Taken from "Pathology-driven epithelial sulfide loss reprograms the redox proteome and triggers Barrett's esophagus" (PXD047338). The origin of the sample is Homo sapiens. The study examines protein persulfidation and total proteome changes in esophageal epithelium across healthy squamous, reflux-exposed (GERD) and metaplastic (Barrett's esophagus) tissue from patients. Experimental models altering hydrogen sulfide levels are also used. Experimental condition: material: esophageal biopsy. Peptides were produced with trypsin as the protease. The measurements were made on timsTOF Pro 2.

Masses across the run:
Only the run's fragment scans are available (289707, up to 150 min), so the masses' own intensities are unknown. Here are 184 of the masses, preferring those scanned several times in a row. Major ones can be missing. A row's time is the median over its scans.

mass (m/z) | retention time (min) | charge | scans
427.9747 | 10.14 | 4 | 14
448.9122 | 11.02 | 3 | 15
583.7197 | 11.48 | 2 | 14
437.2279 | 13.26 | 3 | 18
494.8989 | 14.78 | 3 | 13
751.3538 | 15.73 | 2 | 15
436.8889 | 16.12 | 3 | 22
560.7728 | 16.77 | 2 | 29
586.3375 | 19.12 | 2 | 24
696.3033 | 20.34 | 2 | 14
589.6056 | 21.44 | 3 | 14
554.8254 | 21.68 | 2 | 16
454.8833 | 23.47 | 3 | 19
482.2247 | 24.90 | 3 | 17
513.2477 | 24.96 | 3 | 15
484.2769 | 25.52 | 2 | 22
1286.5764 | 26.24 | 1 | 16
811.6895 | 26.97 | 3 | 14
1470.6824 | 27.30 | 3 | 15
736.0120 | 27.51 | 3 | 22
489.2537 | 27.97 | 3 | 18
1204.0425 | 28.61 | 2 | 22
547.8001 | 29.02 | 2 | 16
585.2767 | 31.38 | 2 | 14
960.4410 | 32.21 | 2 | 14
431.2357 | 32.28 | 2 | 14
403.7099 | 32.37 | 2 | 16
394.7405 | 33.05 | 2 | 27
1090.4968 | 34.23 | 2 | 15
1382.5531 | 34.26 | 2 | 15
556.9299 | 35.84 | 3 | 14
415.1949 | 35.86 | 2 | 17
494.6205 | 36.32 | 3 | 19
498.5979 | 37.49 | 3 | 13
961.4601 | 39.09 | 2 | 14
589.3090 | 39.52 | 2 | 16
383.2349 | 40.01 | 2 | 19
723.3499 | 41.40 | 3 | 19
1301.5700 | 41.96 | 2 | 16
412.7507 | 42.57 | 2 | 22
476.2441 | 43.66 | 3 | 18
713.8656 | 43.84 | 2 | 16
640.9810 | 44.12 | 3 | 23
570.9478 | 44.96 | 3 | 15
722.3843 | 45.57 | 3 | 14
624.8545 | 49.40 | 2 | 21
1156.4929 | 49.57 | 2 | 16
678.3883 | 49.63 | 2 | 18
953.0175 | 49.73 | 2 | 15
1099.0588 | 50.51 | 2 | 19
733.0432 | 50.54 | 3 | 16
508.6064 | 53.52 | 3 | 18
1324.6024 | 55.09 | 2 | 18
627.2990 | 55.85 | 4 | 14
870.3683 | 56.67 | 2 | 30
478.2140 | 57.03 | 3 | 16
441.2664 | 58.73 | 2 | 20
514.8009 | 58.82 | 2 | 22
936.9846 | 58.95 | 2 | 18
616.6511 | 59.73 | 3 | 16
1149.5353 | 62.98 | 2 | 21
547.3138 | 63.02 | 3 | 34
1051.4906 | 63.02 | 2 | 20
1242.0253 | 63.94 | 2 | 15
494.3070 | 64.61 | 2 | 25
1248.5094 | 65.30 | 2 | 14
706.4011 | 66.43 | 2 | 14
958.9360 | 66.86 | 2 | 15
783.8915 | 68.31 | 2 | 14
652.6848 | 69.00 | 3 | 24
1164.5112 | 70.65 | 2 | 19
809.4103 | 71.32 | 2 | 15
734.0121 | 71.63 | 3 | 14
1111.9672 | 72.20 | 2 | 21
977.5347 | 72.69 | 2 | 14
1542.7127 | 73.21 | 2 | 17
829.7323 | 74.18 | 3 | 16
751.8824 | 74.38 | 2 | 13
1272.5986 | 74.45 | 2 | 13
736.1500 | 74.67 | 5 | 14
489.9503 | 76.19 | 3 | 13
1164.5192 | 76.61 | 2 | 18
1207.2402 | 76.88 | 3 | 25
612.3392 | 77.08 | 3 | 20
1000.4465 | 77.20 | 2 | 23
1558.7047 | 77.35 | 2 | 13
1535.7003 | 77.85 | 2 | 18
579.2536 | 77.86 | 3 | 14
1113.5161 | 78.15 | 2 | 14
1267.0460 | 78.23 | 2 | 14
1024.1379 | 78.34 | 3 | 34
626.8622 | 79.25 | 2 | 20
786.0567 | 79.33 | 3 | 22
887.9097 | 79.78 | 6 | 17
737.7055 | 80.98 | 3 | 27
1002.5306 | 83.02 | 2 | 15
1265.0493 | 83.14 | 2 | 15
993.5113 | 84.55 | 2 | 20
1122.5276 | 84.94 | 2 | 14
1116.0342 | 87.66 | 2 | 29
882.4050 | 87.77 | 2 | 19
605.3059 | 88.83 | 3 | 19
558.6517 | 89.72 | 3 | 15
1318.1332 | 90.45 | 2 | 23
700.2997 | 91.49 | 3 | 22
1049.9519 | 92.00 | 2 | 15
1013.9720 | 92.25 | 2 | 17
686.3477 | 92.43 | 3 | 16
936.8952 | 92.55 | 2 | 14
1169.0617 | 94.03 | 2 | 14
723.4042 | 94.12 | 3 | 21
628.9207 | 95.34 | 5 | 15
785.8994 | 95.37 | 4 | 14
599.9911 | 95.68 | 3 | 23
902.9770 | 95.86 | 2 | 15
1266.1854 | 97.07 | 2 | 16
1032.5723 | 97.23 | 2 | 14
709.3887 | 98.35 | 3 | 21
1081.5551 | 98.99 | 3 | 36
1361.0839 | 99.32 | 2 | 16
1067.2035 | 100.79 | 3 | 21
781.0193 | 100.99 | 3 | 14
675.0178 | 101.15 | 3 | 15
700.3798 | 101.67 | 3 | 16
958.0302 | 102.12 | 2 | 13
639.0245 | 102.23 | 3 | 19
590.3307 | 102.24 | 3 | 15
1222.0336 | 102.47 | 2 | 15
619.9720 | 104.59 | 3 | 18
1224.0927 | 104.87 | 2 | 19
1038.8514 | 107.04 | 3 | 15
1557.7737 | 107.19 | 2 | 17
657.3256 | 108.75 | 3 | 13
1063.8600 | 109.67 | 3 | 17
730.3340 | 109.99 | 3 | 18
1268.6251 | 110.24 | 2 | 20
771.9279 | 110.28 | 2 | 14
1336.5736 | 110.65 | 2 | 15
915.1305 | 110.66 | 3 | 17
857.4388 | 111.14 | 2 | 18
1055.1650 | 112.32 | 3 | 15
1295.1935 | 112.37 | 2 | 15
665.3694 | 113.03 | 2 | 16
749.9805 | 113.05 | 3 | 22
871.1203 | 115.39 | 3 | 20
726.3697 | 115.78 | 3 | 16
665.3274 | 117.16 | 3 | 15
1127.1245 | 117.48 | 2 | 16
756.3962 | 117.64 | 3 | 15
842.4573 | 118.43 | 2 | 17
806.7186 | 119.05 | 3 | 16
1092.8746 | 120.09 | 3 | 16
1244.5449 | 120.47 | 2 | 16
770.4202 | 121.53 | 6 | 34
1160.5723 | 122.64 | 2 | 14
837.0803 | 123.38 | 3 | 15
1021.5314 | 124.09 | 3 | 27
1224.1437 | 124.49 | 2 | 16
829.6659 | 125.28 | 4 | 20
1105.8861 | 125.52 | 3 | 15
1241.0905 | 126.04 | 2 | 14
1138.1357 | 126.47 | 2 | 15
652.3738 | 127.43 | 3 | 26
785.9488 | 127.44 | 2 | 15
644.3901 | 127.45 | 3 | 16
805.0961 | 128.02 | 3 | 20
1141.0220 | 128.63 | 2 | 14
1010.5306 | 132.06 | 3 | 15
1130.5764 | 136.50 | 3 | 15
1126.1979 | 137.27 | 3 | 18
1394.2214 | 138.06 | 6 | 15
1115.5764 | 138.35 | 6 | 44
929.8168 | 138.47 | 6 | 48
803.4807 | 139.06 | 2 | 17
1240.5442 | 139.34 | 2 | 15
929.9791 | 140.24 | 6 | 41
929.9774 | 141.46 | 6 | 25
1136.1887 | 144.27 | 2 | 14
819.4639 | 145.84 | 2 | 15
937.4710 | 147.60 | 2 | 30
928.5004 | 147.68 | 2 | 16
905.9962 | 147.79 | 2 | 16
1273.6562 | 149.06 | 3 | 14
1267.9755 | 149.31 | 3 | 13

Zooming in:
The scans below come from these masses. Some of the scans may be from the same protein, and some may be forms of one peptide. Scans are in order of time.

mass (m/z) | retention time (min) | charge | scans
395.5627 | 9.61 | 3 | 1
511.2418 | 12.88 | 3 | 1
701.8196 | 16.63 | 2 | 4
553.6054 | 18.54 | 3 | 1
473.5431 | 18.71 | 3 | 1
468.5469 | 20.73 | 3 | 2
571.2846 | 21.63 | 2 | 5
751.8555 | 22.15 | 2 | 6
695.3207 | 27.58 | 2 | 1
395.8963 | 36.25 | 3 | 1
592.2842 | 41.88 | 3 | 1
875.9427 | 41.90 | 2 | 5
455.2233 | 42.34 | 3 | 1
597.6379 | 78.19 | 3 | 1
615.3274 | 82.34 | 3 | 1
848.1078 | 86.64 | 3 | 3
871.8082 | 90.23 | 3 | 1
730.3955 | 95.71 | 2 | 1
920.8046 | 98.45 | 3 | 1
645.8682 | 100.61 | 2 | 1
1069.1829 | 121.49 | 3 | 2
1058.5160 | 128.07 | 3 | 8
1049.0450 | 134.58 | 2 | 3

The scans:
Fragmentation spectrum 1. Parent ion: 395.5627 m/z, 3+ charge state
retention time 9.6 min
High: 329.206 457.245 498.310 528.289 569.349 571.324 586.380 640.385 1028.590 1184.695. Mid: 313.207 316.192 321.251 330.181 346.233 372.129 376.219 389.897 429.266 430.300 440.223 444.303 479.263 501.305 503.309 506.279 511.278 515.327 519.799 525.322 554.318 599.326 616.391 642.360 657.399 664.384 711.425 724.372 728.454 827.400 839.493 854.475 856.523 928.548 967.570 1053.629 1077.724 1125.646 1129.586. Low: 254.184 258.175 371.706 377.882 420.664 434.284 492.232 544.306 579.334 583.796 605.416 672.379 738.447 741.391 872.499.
Putative peptide: RTAQAAAALRR
ID confidence: 90%
Not ruled out: nothing close
What each peak is: 444.303 [y3+] | 258.175 [y4++] | 586.380 [y5+] | 329.206 [y6++] | 728.454 [y7+] | 856.523 [y8+] | 1028.590 [y10+] | 457.245 [b4+] | 528.289 [b5+] | 599.326 [b6+] | 741.391 [b8+] | 854.475 [b9+] | 313.207 [y2-H2O+] | 498.310 [y4-NH3+] | 569.349 [y5-NH3+] | 640.385 [y6-NH3+] | 711.425 [y7-NH3+] | 839.493 [y8-NH3+] | 506.279 [y10-NH3++] | 440.223 [b4-NH3+] | 724.372 [b8-NH3+] | 389.897 [precursor-NH3+++] | 1184.695 [precursor+]

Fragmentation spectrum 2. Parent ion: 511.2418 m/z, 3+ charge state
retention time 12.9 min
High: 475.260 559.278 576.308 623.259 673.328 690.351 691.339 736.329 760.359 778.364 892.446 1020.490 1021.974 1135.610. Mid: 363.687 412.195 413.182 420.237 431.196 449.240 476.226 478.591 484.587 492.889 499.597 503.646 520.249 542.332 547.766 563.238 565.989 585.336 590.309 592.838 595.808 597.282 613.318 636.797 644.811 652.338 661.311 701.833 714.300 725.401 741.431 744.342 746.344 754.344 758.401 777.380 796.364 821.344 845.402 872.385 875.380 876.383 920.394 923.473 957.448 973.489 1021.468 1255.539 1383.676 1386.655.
Putative peptide: ELNHM[Oxidation]LSDTGNR[Deamidated]K
ID confidence: 35%
Not ruled out: ELNHM[Oxidation]LSDTGN[Deamidated]RK (15%); other (50%)
The peaks do not settle the modification site.
What each peak is (first sequence): 475.260 [y4+] | 576.308 [y5+] | 691.339 [y6+] | 778.364 [y7+] | 701.833 [y12++] | 754.344 [b6+] | 559.278 [y5-NH3+] | 673.328 [y6-H2O+] | 760.359 [y7-H2O+] | 1020.490 [y9-H2O+] | 1021.468 [y9-NH3+] | 636.797 [y11-NH3++] | 476.226 [b4-H2O+] | 623.259 [b5-H2O+] | 690.351 [b6-CH4SO+] | 736.329 [b6-H2O+] | 777.380 [b7-CH4SO+] | 412.195 [b7-H2O++]

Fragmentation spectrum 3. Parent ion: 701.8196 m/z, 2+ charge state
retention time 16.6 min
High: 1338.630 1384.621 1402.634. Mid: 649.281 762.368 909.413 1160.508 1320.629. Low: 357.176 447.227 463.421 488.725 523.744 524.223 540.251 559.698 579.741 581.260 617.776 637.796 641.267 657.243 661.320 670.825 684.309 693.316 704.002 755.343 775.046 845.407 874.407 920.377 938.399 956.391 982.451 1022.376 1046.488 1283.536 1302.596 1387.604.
Putative peptide: ELNHM[Oxidation]LSDTGNR
ID confidence: 99%
Not ruled out: nothing close
What each peak is: 447.227 [y4+] | 649.281 [y6+] | 762.368 [y7+] | 909.413 [y8+] | 1046.488 [y9+] | 523.744 [y9++] | 1160.508 [y10+] | 357.176 [b3+] | 641.267 [b5+] | 845.407 [y8-CH4SO+] | 938.399 [b8-H2O+] | 693.316 [precursor-NH3++] | 1402.634 [precursor+]

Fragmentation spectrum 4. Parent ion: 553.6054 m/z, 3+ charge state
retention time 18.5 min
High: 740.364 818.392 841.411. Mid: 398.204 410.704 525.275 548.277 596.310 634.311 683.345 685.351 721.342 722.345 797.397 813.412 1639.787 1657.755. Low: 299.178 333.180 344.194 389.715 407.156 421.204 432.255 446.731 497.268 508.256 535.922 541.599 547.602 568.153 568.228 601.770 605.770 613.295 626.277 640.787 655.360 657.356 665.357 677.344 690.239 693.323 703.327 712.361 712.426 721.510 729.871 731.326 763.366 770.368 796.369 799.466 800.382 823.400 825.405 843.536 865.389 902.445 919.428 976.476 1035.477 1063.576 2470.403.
Putative peptide: RAAPEASGTPSSDAVSR
ID confidence: 99%
Not ruled out: nothing close
What each peak is: 432.255 [y4+] | 634.311 [y6+] | 721.342 [y7+] | 818.392 [y8+] | 919.428 [y9+] | 976.476 [y10+] | 299.178 [b3+] | 525.275 [b5+] | 596.310 [b6+] | 683.345 [b7+] | 740.364 [b8+] | 841.411 [b9+] | 421.204 [b9++] | 344.194 [y3-NH3+] | 703.327 [y7-H2O+] | 800.382 [y8-H2O+] | 508.256 [b5-NH3+] | 722.345 [b8-H2O+] | 823.400 [b9-H2O+] | 605.770 [b13-NH3++] | 640.787 [b14-H2O++] | 813.412 [a9+] | 547.602 [precursor-H2O+++]

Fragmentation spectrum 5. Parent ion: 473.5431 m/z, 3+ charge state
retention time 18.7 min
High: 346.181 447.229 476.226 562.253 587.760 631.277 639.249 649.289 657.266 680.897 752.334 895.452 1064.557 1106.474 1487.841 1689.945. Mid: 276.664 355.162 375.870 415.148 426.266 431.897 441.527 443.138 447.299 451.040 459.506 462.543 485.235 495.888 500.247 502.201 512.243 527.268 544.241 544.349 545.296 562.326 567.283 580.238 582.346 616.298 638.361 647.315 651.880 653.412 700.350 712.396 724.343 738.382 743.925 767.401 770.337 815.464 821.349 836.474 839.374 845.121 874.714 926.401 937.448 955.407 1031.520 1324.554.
Putative peptide: ELNHM[Dioxidation]LSDTGNR
ID confidence: 40%
Not ruled out: other (60%)
What each peak is: 346.181 [y3+] | 447.229 [y4+] | 562.253 [y5+] | 649.289 [y6+] | 657.266 [b5+] | 770.337 [b6+] | 544.241 [y5-H2O+] | 631.277 [y6-H2O+] | 580.238 [y10-NH3++] | 476.226 [b4-H2O+] | 639.249 [b5-H2O+] | 752.334 [b6-H2O+] | 839.374 [b7-H2O+]

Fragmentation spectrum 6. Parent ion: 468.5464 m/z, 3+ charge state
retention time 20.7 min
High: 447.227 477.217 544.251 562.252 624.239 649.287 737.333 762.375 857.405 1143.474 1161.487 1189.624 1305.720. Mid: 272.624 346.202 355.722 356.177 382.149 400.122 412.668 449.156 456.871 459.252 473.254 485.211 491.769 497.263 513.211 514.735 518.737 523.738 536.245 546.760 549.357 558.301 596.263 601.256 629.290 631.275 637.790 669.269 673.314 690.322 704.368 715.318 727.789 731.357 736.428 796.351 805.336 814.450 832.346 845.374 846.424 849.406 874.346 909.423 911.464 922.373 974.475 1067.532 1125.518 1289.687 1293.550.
Against scan 3, this peptide measures about 0.99 Da heavier. The peaks in common include that scan's y4+, y6+, y7+, y8+ and y9++. Shifted by that mass: scan 3's y10+ to 1161.487.
Putative peptide: ELN[Deamidated]HM[Oxidation]LSDTGNR
ID confidence: 95%
Not ruled out: nothing close
What each peak is: 447.227 [y4+] | 562.252 [y5+] | 649.287 [y6+] | 762.375 [y7+] | 909.423 [y8+] | 523.738 [y9++] | 1161.487 [y10+] | 637.790 [y11++] | 544.251 [y5-H2O+] | 272.624 [y5-H2O++] | 631.275 [y6-H2O+] | 514.735 [y9-H2O++] | 1143.474 [y10-H2O+] | 629.290 [y11-NH3++] | 477.217 [b4-H2O+] | 624.239 [b5-H2O+] | 737.333 [b6-H2O+] | 513.211 [internal LN[Deamidated]HM[Oxidation]]

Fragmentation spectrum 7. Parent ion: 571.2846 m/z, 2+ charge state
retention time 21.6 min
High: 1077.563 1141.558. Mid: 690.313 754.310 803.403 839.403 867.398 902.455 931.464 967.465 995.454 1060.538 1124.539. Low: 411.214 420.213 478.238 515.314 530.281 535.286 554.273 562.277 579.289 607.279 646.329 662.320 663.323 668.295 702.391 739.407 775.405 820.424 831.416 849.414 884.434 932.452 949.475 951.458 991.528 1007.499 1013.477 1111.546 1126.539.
Putative peptide: SSFREM[Oxidation]LQK
ID confidence: 99%
Not ruled out: nothing close
What each peak is: 535.286 [y4+] | 820.424 [y6+] | 478.238 [b4+] | 607.279 [b5+] | 754.310 [b6+] | 867.398 [b7+] | 995.454 [b8+] | 803.403 [y6-NH3+] | 949.475 [y7-H2O+] | 690.313 [b6-CH4SO+] | 839.403 [a7+] | 967.465 [a8+] | 562.277 [precursor-H2O++] | 1141.558 [precursor+]

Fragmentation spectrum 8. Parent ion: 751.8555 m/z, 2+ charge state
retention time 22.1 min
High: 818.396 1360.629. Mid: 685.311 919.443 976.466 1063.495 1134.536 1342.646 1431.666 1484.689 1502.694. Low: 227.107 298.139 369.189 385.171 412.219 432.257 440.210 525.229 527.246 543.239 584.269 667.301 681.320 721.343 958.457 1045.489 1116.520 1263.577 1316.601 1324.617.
Relative to scan 4, the neutral mass is about 156.10 Da lighter. The peaks in common include that scan's y4+, y7+, y8+, y9+ and y10+. Shifted by that mass: scan 4's b6+ to 440.210 (b5+ here), b7+ to 527.246 (b6+ here), b8+ to 584.269 (b7+ here), b9+ to 685.311 (b8+ here).
Putative peptide: AAPEASGTPSSDAVSR
ID confidence: 99%
Not ruled out: nothing close
What each peak is: 432.257 [y4+] | 721.343 [y7+] | 818.396 [y8+] | 919.443 [y9+] | 976.466 [y10+] | 1063.495 [y11+] | 1134.536 [y12+] | 1263.577 [y13+] | 1360.629 [y14+] | 1431.666 [y15+] | 440.210 [b5+] | 527.246 [b6+] | 584.269 [b7+] | 685.311 [b8+] | 958.457 [y10-H2O+] | 1045.489 [y11-H2O+] | 1116.520 [y12-H2O+] | 667.301 [b8-H2O+] | 412.219 [a5+] | 1502.694 [precursor+] | 298.139 [internal APE] | 385.171 [internal PEAS] | 543.239 [internal PEASGT]

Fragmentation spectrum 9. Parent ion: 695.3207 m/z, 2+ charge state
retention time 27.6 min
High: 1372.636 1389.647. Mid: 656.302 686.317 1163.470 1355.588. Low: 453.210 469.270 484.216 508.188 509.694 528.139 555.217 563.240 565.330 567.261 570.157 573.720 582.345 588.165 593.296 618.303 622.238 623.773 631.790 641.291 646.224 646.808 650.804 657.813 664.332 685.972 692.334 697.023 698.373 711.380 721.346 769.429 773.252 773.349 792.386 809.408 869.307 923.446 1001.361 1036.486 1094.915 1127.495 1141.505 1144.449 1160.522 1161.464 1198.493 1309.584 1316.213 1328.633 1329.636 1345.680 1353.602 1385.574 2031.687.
Putative peptide: LIQNLDANHDGR with an aluminium ion in place of three protons (+23.958 Da); the site is not settled
ID confidence: 35%
Not ruled out: other (65%)
What each peak is: 1163.470 [y10+] | 469.270 [b4+] | 721.346 [b6+] | 792.386 [b7+] | 509.694 [y9-NH3++] | 573.720 [y10-NH3++] | 565.330 [b5-NH3+] | 1141.505 [b10-NH3+] | 1198.493 [b11-NH3+] | 686.317 [precursor-H2O++] | 1389.647 [precursor+]

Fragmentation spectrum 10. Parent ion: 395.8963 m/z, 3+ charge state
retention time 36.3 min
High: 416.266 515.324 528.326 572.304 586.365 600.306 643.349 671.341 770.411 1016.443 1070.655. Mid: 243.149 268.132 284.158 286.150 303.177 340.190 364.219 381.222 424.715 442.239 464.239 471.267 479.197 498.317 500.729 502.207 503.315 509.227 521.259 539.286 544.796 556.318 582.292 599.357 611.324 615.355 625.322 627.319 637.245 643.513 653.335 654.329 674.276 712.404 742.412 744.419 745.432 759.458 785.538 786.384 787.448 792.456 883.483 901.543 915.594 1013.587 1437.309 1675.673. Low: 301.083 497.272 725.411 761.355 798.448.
Putative peptide: DGLRGTAVLQR
ID confidence: 99%
Not ruled out: nothing close
What each peak is: 303.177 [y2+] | 416.266 [y3+] | 515.324 [y4+] | 586.365 [y5+] | 744.419 [y7+] | 1070.655 [y10+] | 442.239 [b4+] | 600.306 [b6+] | 671.341 [b7+] | 770.411 [b8+] | 883.483 [b9+] | 286.150 [y2-NH3+] | 498.317 [y9-H2O++] | 268.132 [b3-H2O+] | 582.292 [b6-H2O+] | 653.335 [b7-H2O+] | 654.329 [b7-NH3+] | 497.272 [b10-H2O++] | 643.349 [a7+] | 742.412 [a8+]

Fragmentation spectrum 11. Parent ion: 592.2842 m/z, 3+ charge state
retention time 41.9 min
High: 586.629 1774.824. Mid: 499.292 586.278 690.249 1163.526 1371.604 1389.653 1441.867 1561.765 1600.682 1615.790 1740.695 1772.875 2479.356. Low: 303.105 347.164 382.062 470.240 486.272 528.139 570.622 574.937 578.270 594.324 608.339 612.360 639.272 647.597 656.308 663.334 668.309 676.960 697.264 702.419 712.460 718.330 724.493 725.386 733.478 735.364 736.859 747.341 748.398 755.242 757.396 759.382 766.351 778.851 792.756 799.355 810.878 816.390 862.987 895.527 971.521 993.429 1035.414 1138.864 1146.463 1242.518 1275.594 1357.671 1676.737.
Putative peptide: AADKLIQNLDANHDGR, carrying an aluminium ion in place of three protons (+23.958 Da) at an undetermined site
ID confidence: 40%
Not ruled out: other (60%)
What each peak is: 347.164 [y3+] | 1035.414 [y9+] | 1389.653 [y12+] | 759.382 [y13++] | 499.292 [b5+] | 612.360 [b6+] | 1146.463 [y10-NH3+] | 586.278 [precursor-H2O+++]

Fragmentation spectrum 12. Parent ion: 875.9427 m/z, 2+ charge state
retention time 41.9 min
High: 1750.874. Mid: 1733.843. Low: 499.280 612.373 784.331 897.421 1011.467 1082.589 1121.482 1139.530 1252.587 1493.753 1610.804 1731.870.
Putative peptide: AADKLIQNLDANHDGR
ID confidence: 90%
Not ruled out: nothing close
What each peak is: 784.331 [y7+] | 897.421 [y8+] | 1011.467 [y9+] | 1139.530 [y10+] | 1252.587 [y11+] | 1493.753 [y13+] | 499.280 [b5+] | 612.373 [b6+] | 1082.589 [b10+]

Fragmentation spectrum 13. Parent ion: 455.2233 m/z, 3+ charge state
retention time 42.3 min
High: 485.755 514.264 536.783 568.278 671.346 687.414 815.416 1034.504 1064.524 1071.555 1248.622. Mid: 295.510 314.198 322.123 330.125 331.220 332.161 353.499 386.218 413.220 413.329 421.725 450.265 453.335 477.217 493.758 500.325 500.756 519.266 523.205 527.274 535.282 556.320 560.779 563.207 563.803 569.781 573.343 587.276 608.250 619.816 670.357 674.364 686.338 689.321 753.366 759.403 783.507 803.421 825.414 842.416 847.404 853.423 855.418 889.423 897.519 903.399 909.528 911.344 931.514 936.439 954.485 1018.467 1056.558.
Putative peptide: DLTQM[Oxidation]ADELRR
ID confidence: 99%
Not ruled out: nothing close
What each peak is: 331.220 [y2+] | 573.343 [y4+] | 759.403 [y6+] | 1034.504 [y8+] | 568.278 [y9++] | 1248.622 [y10+] | 314.198 [y2-NH3+] | 556.320 [y4-NH3+] | 670.357 [y5-H2O+] | 671.346 [y5-NH3+] | 889.423 [y7-NH3+] | 1071.555 [y9-CH4SO+]

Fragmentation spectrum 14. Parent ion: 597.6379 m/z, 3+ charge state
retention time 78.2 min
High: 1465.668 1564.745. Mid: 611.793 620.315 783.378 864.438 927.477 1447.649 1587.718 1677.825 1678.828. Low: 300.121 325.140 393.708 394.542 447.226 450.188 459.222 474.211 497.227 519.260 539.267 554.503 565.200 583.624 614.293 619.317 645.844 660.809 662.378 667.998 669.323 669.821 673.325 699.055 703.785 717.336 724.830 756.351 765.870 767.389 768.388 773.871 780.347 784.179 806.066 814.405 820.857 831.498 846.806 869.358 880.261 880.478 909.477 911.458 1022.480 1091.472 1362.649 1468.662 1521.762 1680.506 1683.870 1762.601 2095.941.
Putative peptide: LLVQDRDSPFTSAWR
ID confidence: 99%
Not ruled out: nothing close
What each peak is: 519.260 [y4+] | 620.315 [y5+] | 767.389 [y6+] | 864.438 [y7+] | 611.793 [y10++] | 669.323 [y11++] | 1465.668 [y12+] | 1564.745 [y13+] | 1677.825 [y14+] | 927.477 [b8+] | 660.809 [y11-NH3++] | 1447.649 [y12-H2O+] | 724.830 [y12-NH3++] | 773.871 [y13-H2O++] | 909.477 [b8-H2O+] | 1678.828 [y14+ isotope]

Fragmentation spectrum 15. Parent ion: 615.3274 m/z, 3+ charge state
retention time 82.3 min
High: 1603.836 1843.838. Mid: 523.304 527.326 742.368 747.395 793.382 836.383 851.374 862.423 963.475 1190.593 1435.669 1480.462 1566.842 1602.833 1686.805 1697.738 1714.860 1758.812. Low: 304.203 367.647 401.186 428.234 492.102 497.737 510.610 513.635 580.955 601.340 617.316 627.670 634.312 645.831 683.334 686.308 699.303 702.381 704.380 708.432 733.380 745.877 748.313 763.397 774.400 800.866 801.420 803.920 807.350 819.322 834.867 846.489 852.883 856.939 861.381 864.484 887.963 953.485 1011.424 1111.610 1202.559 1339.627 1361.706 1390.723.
Putative peptide: LQLEAVNITDLSEN[Deamidated]RK
ID confidence: 15%
Not ruled out: LQLEAVNITDLSENR[Deamidated]K (15%); other (70%)
The peaks do not settle the modification site.
What each peak is (first sequence): 634.312 [y5+] | 747.395 [y6+] | 862.423 [y7+] | 963.475 [y8+] | 1190.593 [y10+] | 1602.833 [y14+] | 856.939 [y15-H2O++] | 864.484 [b8-NH3+] | 1603.836 [y14+ isotope]

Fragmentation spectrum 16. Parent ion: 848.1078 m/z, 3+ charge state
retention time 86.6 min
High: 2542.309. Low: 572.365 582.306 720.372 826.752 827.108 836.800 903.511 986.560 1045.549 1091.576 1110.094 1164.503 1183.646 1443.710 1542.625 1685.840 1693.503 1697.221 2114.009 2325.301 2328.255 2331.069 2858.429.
Putative peptide: RIQTYLQSTKPIIDLYEEM[Oxidation]GK
ID confidence: 60%
Not ruled out: other (40%)
What each peak is: 903.511 [b7+] | 1091.576 [b9+] | 2542.309 [precursor+]

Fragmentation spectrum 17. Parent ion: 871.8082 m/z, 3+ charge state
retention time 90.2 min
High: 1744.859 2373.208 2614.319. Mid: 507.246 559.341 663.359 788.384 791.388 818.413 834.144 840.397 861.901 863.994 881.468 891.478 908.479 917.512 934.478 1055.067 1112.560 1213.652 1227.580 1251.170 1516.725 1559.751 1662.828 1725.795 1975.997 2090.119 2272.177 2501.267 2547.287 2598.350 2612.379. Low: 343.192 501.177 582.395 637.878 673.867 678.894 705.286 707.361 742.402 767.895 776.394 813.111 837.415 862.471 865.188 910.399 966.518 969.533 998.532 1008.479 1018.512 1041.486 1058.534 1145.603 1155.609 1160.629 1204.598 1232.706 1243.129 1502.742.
Putative peptide: IQTYLQSTKPIIDLYEEM[Oxidation]GKVK
ID confidence: 60%
Not ruled out: other (40%)
What each peak is: 1112.560 [y9+] | 1227.580 [y10+] | 343.192 [b3+] | 1160.629 [b10+] | 818.413 [y7-H2O+] | 881.468 [y15-H2O++] | 2090.119 [y18-H2O+] | 742.402 [b13-H2O++]

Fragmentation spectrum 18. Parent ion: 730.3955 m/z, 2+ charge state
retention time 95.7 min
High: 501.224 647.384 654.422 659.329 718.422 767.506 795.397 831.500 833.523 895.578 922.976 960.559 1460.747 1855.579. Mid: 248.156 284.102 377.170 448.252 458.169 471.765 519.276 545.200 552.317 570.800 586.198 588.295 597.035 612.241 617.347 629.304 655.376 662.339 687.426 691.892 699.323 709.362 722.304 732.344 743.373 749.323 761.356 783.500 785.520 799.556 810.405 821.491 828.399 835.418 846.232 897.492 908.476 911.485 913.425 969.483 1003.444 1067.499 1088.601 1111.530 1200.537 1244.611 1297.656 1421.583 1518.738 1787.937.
Putative peptide: GSLNEQIALVLM[Oxidation]R
ID confidence: 90%
Not ruled out: nothing close
What each peak is: 647.384 [y5+] | 718.422 [y6+] | 831.500 [y7+] | 1088.601 [y9+] | 501.224 [b5+] | 654.422 [y6-CH4SO+] | 767.506 [y7-CH4SO+] | 471.765 [y8-NH3++] | 795.397 [b8-H2O+] | 908.476 [b9-H2O+]

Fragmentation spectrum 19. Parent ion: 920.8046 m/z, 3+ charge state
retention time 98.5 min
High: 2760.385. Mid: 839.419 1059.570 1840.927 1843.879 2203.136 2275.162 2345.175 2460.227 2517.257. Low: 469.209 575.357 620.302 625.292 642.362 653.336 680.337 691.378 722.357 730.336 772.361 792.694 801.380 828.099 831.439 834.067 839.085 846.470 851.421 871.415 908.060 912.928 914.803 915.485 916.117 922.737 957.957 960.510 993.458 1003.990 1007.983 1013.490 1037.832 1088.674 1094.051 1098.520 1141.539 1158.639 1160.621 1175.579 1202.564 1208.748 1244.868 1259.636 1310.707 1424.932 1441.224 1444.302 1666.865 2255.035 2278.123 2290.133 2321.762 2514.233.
Putative peptide: GSGVNAAGDGTIREGM[Oxidation]LVVNGVDLLSSR
ID confidence: 90%
Not ruled out: nothing close
What each peak is: 575.357 [y5+] | 846.470 [y8+] | 960.510 [y9+] | 1059.570 [y10+] | 1158.639 [y11+] | 2275.162 [y22+] | 2460.227 [y24+] | 851.421 [b18++] | 957.957 [b20++] | 1094.051 [y21-NH3++] | 469.209 [b6-NH3+] | 1141.539 [b24-NH3++] | 914.803 [precursor-H2O+++] | 2760.385 [precursor+]

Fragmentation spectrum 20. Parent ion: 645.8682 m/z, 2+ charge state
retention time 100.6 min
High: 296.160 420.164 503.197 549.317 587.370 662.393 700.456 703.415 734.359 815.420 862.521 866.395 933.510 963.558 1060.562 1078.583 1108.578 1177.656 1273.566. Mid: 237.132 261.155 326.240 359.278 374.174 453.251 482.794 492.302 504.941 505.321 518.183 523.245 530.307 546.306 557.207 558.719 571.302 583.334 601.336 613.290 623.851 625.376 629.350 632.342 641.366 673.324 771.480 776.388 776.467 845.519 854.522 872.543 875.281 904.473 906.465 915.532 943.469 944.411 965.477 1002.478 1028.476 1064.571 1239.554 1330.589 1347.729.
Putative peptide: IVDTSLIFNIR
ID confidence: 99%
Not ruled out: nothing close
What each peak is: 549.317 [y4+] | 662.393 [y5+] | 862.521 [y7+] | 963.558 [y8+] | 1078.583 [y9+] | 1177.656 [y10+] | 629.350 [b6+] | 1060.562 [y9-H2O+]

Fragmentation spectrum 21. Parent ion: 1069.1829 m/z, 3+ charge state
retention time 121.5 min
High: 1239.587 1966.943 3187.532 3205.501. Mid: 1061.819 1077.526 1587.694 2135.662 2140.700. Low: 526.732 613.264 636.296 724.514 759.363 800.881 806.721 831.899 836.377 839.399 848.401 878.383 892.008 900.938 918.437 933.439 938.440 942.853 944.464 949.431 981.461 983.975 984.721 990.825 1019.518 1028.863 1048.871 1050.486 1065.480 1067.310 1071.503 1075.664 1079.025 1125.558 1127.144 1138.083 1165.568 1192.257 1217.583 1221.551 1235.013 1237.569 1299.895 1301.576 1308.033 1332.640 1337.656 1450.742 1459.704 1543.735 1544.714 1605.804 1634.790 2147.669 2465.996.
Putative peptide: KSDLFQEDLYPPTAGPDPALTAEEW[Dioxidation]LGGR
ID confidence: 35%
Not ruled out: other (65%)
What each peak is: 878.383 [y7+] | 949.431 [y8+] | 1050.486 [y9+] | 1543.735 [y14+] | 800.881 [y15++] | 1966.943 [y19+] | 983.975 [y19++] | 848.401 [b7+] | 1239.587 [b10+] | 831.899 [b15++] | 1217.583 [y11-NH3+] | 759.363 [b13-NH3++] | 3205.501 [precursor+]

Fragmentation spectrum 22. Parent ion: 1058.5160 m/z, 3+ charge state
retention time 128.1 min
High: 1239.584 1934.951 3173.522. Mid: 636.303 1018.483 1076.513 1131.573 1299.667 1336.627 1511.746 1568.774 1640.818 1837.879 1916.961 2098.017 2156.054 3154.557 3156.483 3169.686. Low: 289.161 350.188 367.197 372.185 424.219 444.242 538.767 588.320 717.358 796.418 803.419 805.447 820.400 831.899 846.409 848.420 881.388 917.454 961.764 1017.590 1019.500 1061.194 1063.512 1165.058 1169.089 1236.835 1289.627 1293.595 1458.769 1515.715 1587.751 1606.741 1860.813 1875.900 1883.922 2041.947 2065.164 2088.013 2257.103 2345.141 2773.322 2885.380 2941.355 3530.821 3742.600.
Putative peptide: KSDLFQEDLYPPTAGPDPALTAEEWLGGR
ID confidence: 99%
Not ruled out: nothing close
What each peak is: 289.161 [y3+] | 588.320 [y5+] | 717.358 [y6+] | 846.409 [y7+] | 917.454 [y8+] | 1018.483 [y9+] | 1131.573 [y10+] | 1299.667 [y12+] | 1511.746 [y14+] | 1568.774 [y15+] | 820.400 [y16++] | 1837.879 [y18+] | 1934.951 [y19+] | 2098.017 [y20+] | 444.242 [b4+] | 848.420 [b7+] | 1076.513 [b9+] | 538.767 [b9++] | 1239.584 [b10+] | 1336.627 [b11+] | 831.899 [b15++] | 2156.054 [b20+] | 2257.103 [b21+] | 1293.595 [b24++] | 2885.380 [b26+] | 350.188 [y6-H2O++] | 1916.961 [y19-H2O+] | 2941.355 [y27-NH3+] | 1587.751 [b14-H2O+] | 3173.522 [precursor+] | 367.197 [internal PPTA] | 424.219 [internal PPTAG]

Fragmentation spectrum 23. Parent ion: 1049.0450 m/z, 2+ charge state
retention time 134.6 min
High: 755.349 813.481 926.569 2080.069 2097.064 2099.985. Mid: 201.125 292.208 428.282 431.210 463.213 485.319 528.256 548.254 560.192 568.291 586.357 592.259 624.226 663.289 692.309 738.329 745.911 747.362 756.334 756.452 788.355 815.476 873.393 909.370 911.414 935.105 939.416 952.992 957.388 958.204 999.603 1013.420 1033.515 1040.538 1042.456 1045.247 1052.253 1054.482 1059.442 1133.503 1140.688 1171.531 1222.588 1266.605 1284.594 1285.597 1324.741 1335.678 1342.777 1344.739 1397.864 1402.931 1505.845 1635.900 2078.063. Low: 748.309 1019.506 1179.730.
Putative peptide: ISFDEYW[Oxidation]TLIGGITGPIAK
ID confidence: 90%
Not ruled out: nothing close
What each peak is: 428.282 [y4+] | 586.357 [y6+] | 756.452 [y8+] | 813.481 [y9+] | 926.569 [y10+] | 1140.688 [y12+] | 1342.777 [y13+] | 1505.845 [y14+] | 201.125 [b2+] | 463.213 [b4+] | 592.259 [b5+] | 957.388 [b7+] | 1171.531 [b9+] | 1284.594 [b10+] | 1324.741 [y13-H2O+] | 1266.605 [b10-H2O+] | 1040.538 [precursor-NH3++] | 1285.597 [b10+ isotope]

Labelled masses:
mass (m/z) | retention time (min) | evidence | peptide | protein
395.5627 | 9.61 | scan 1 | RTAQAAAALRR | GALK1
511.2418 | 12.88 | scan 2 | ELNHM[Oxidation]LSDTGNR[Deamidated]K (only a guess) | S100A16, if the peptide is right
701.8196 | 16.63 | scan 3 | ELNHM[Oxidation]LSDTGNR | S100A16
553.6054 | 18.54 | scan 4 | RAAPEASGTPSSDAVSR | CORO1A
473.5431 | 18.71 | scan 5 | ELNHM[Dioxidation]LSDTGNR (only a guess) | S100A16, if the peptide is right
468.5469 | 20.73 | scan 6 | ELN[Deamidated]HM[Oxidation]LSDTGNR | S100A16
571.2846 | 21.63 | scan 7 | SSFREM[Oxidation]LQK | S100A16
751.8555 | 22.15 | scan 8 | AAPEASGTPSSDAVSR | CORO1A
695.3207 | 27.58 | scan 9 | LIQNLDANHDGR with an aluminium ion in place of three protons (+23.958 Da) (unlocalised) (only a guess) | S100A16, if the peptide is right
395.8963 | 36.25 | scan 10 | DGLRGTAVLQR | PLXNB2
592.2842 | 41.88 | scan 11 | AADKLIQNLDANHDGR plus an aluminium ion in place of three protons (+23.958 Da), site not determined (only a guess) | S100A16, if the peptide is right
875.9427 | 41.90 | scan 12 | AADKLIQNLDANHDGR | S100A16
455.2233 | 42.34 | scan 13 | DLTQM[Oxidation]ADELRR | NAA10
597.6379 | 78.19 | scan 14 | LLVQDRDSPFTSAWR | CDH26
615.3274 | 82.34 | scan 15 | LQLEAVNITDLSEN[Deamidated]RK (only a guess) | IL1RN, if the peptide is right
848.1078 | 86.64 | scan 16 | RIQTYLQSTKPIIDLYEEM[Oxidation]GK (uncertain) | CMPK1, if the peptide is right
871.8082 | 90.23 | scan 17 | IQTYLQSTKPIIDLYEEM[Oxidation]GKVK (uncertain) | CMPK1, if the peptide is right
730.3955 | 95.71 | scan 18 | GSLNEQIALVLM[Oxidation]R | ACBD5 (or a close relative)
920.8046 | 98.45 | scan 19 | GSGVNAAGDGTIREGM[Oxidation]LVVNGVDLLSSR | TGM1
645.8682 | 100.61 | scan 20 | IVDTSLIFNIR | CDH26
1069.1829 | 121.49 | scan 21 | KSDLFQEDLYPPTAGPDPALTAEEW[Dioxidation]LGGR (only a guess) | CORO1A, if the peptide is right
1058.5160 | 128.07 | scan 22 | KSDLFQEDLYPPTAGPDPALTAEEWLGGR | CORO1A
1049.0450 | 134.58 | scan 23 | ISFDEYW[Oxidation]TLIGGITGPIAK | S100A16

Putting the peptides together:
- Scans 3, 6, 7, 12 and 23: 4 peptides of Protein S100-A16 (S100A16, Q96FQ6). These scans cover residues 36-56 and 58-92 of its 103 residues. Scans 2, 5, 9 and 11 may belong here too.
- Scans 4, 8 and 22: 3 peptides of Coronin-1A (CORO1A, P31146). These scans cover residues 355-383 and 416-432 of its 461 residues. Scan 21 may belong here too.
- Scans 14 and 20: 2 peptides of Cadherin-like protein 26 (CDH26, Q8IXH8). These scans cover residues 144-154 and 296-310 of its 832 residues.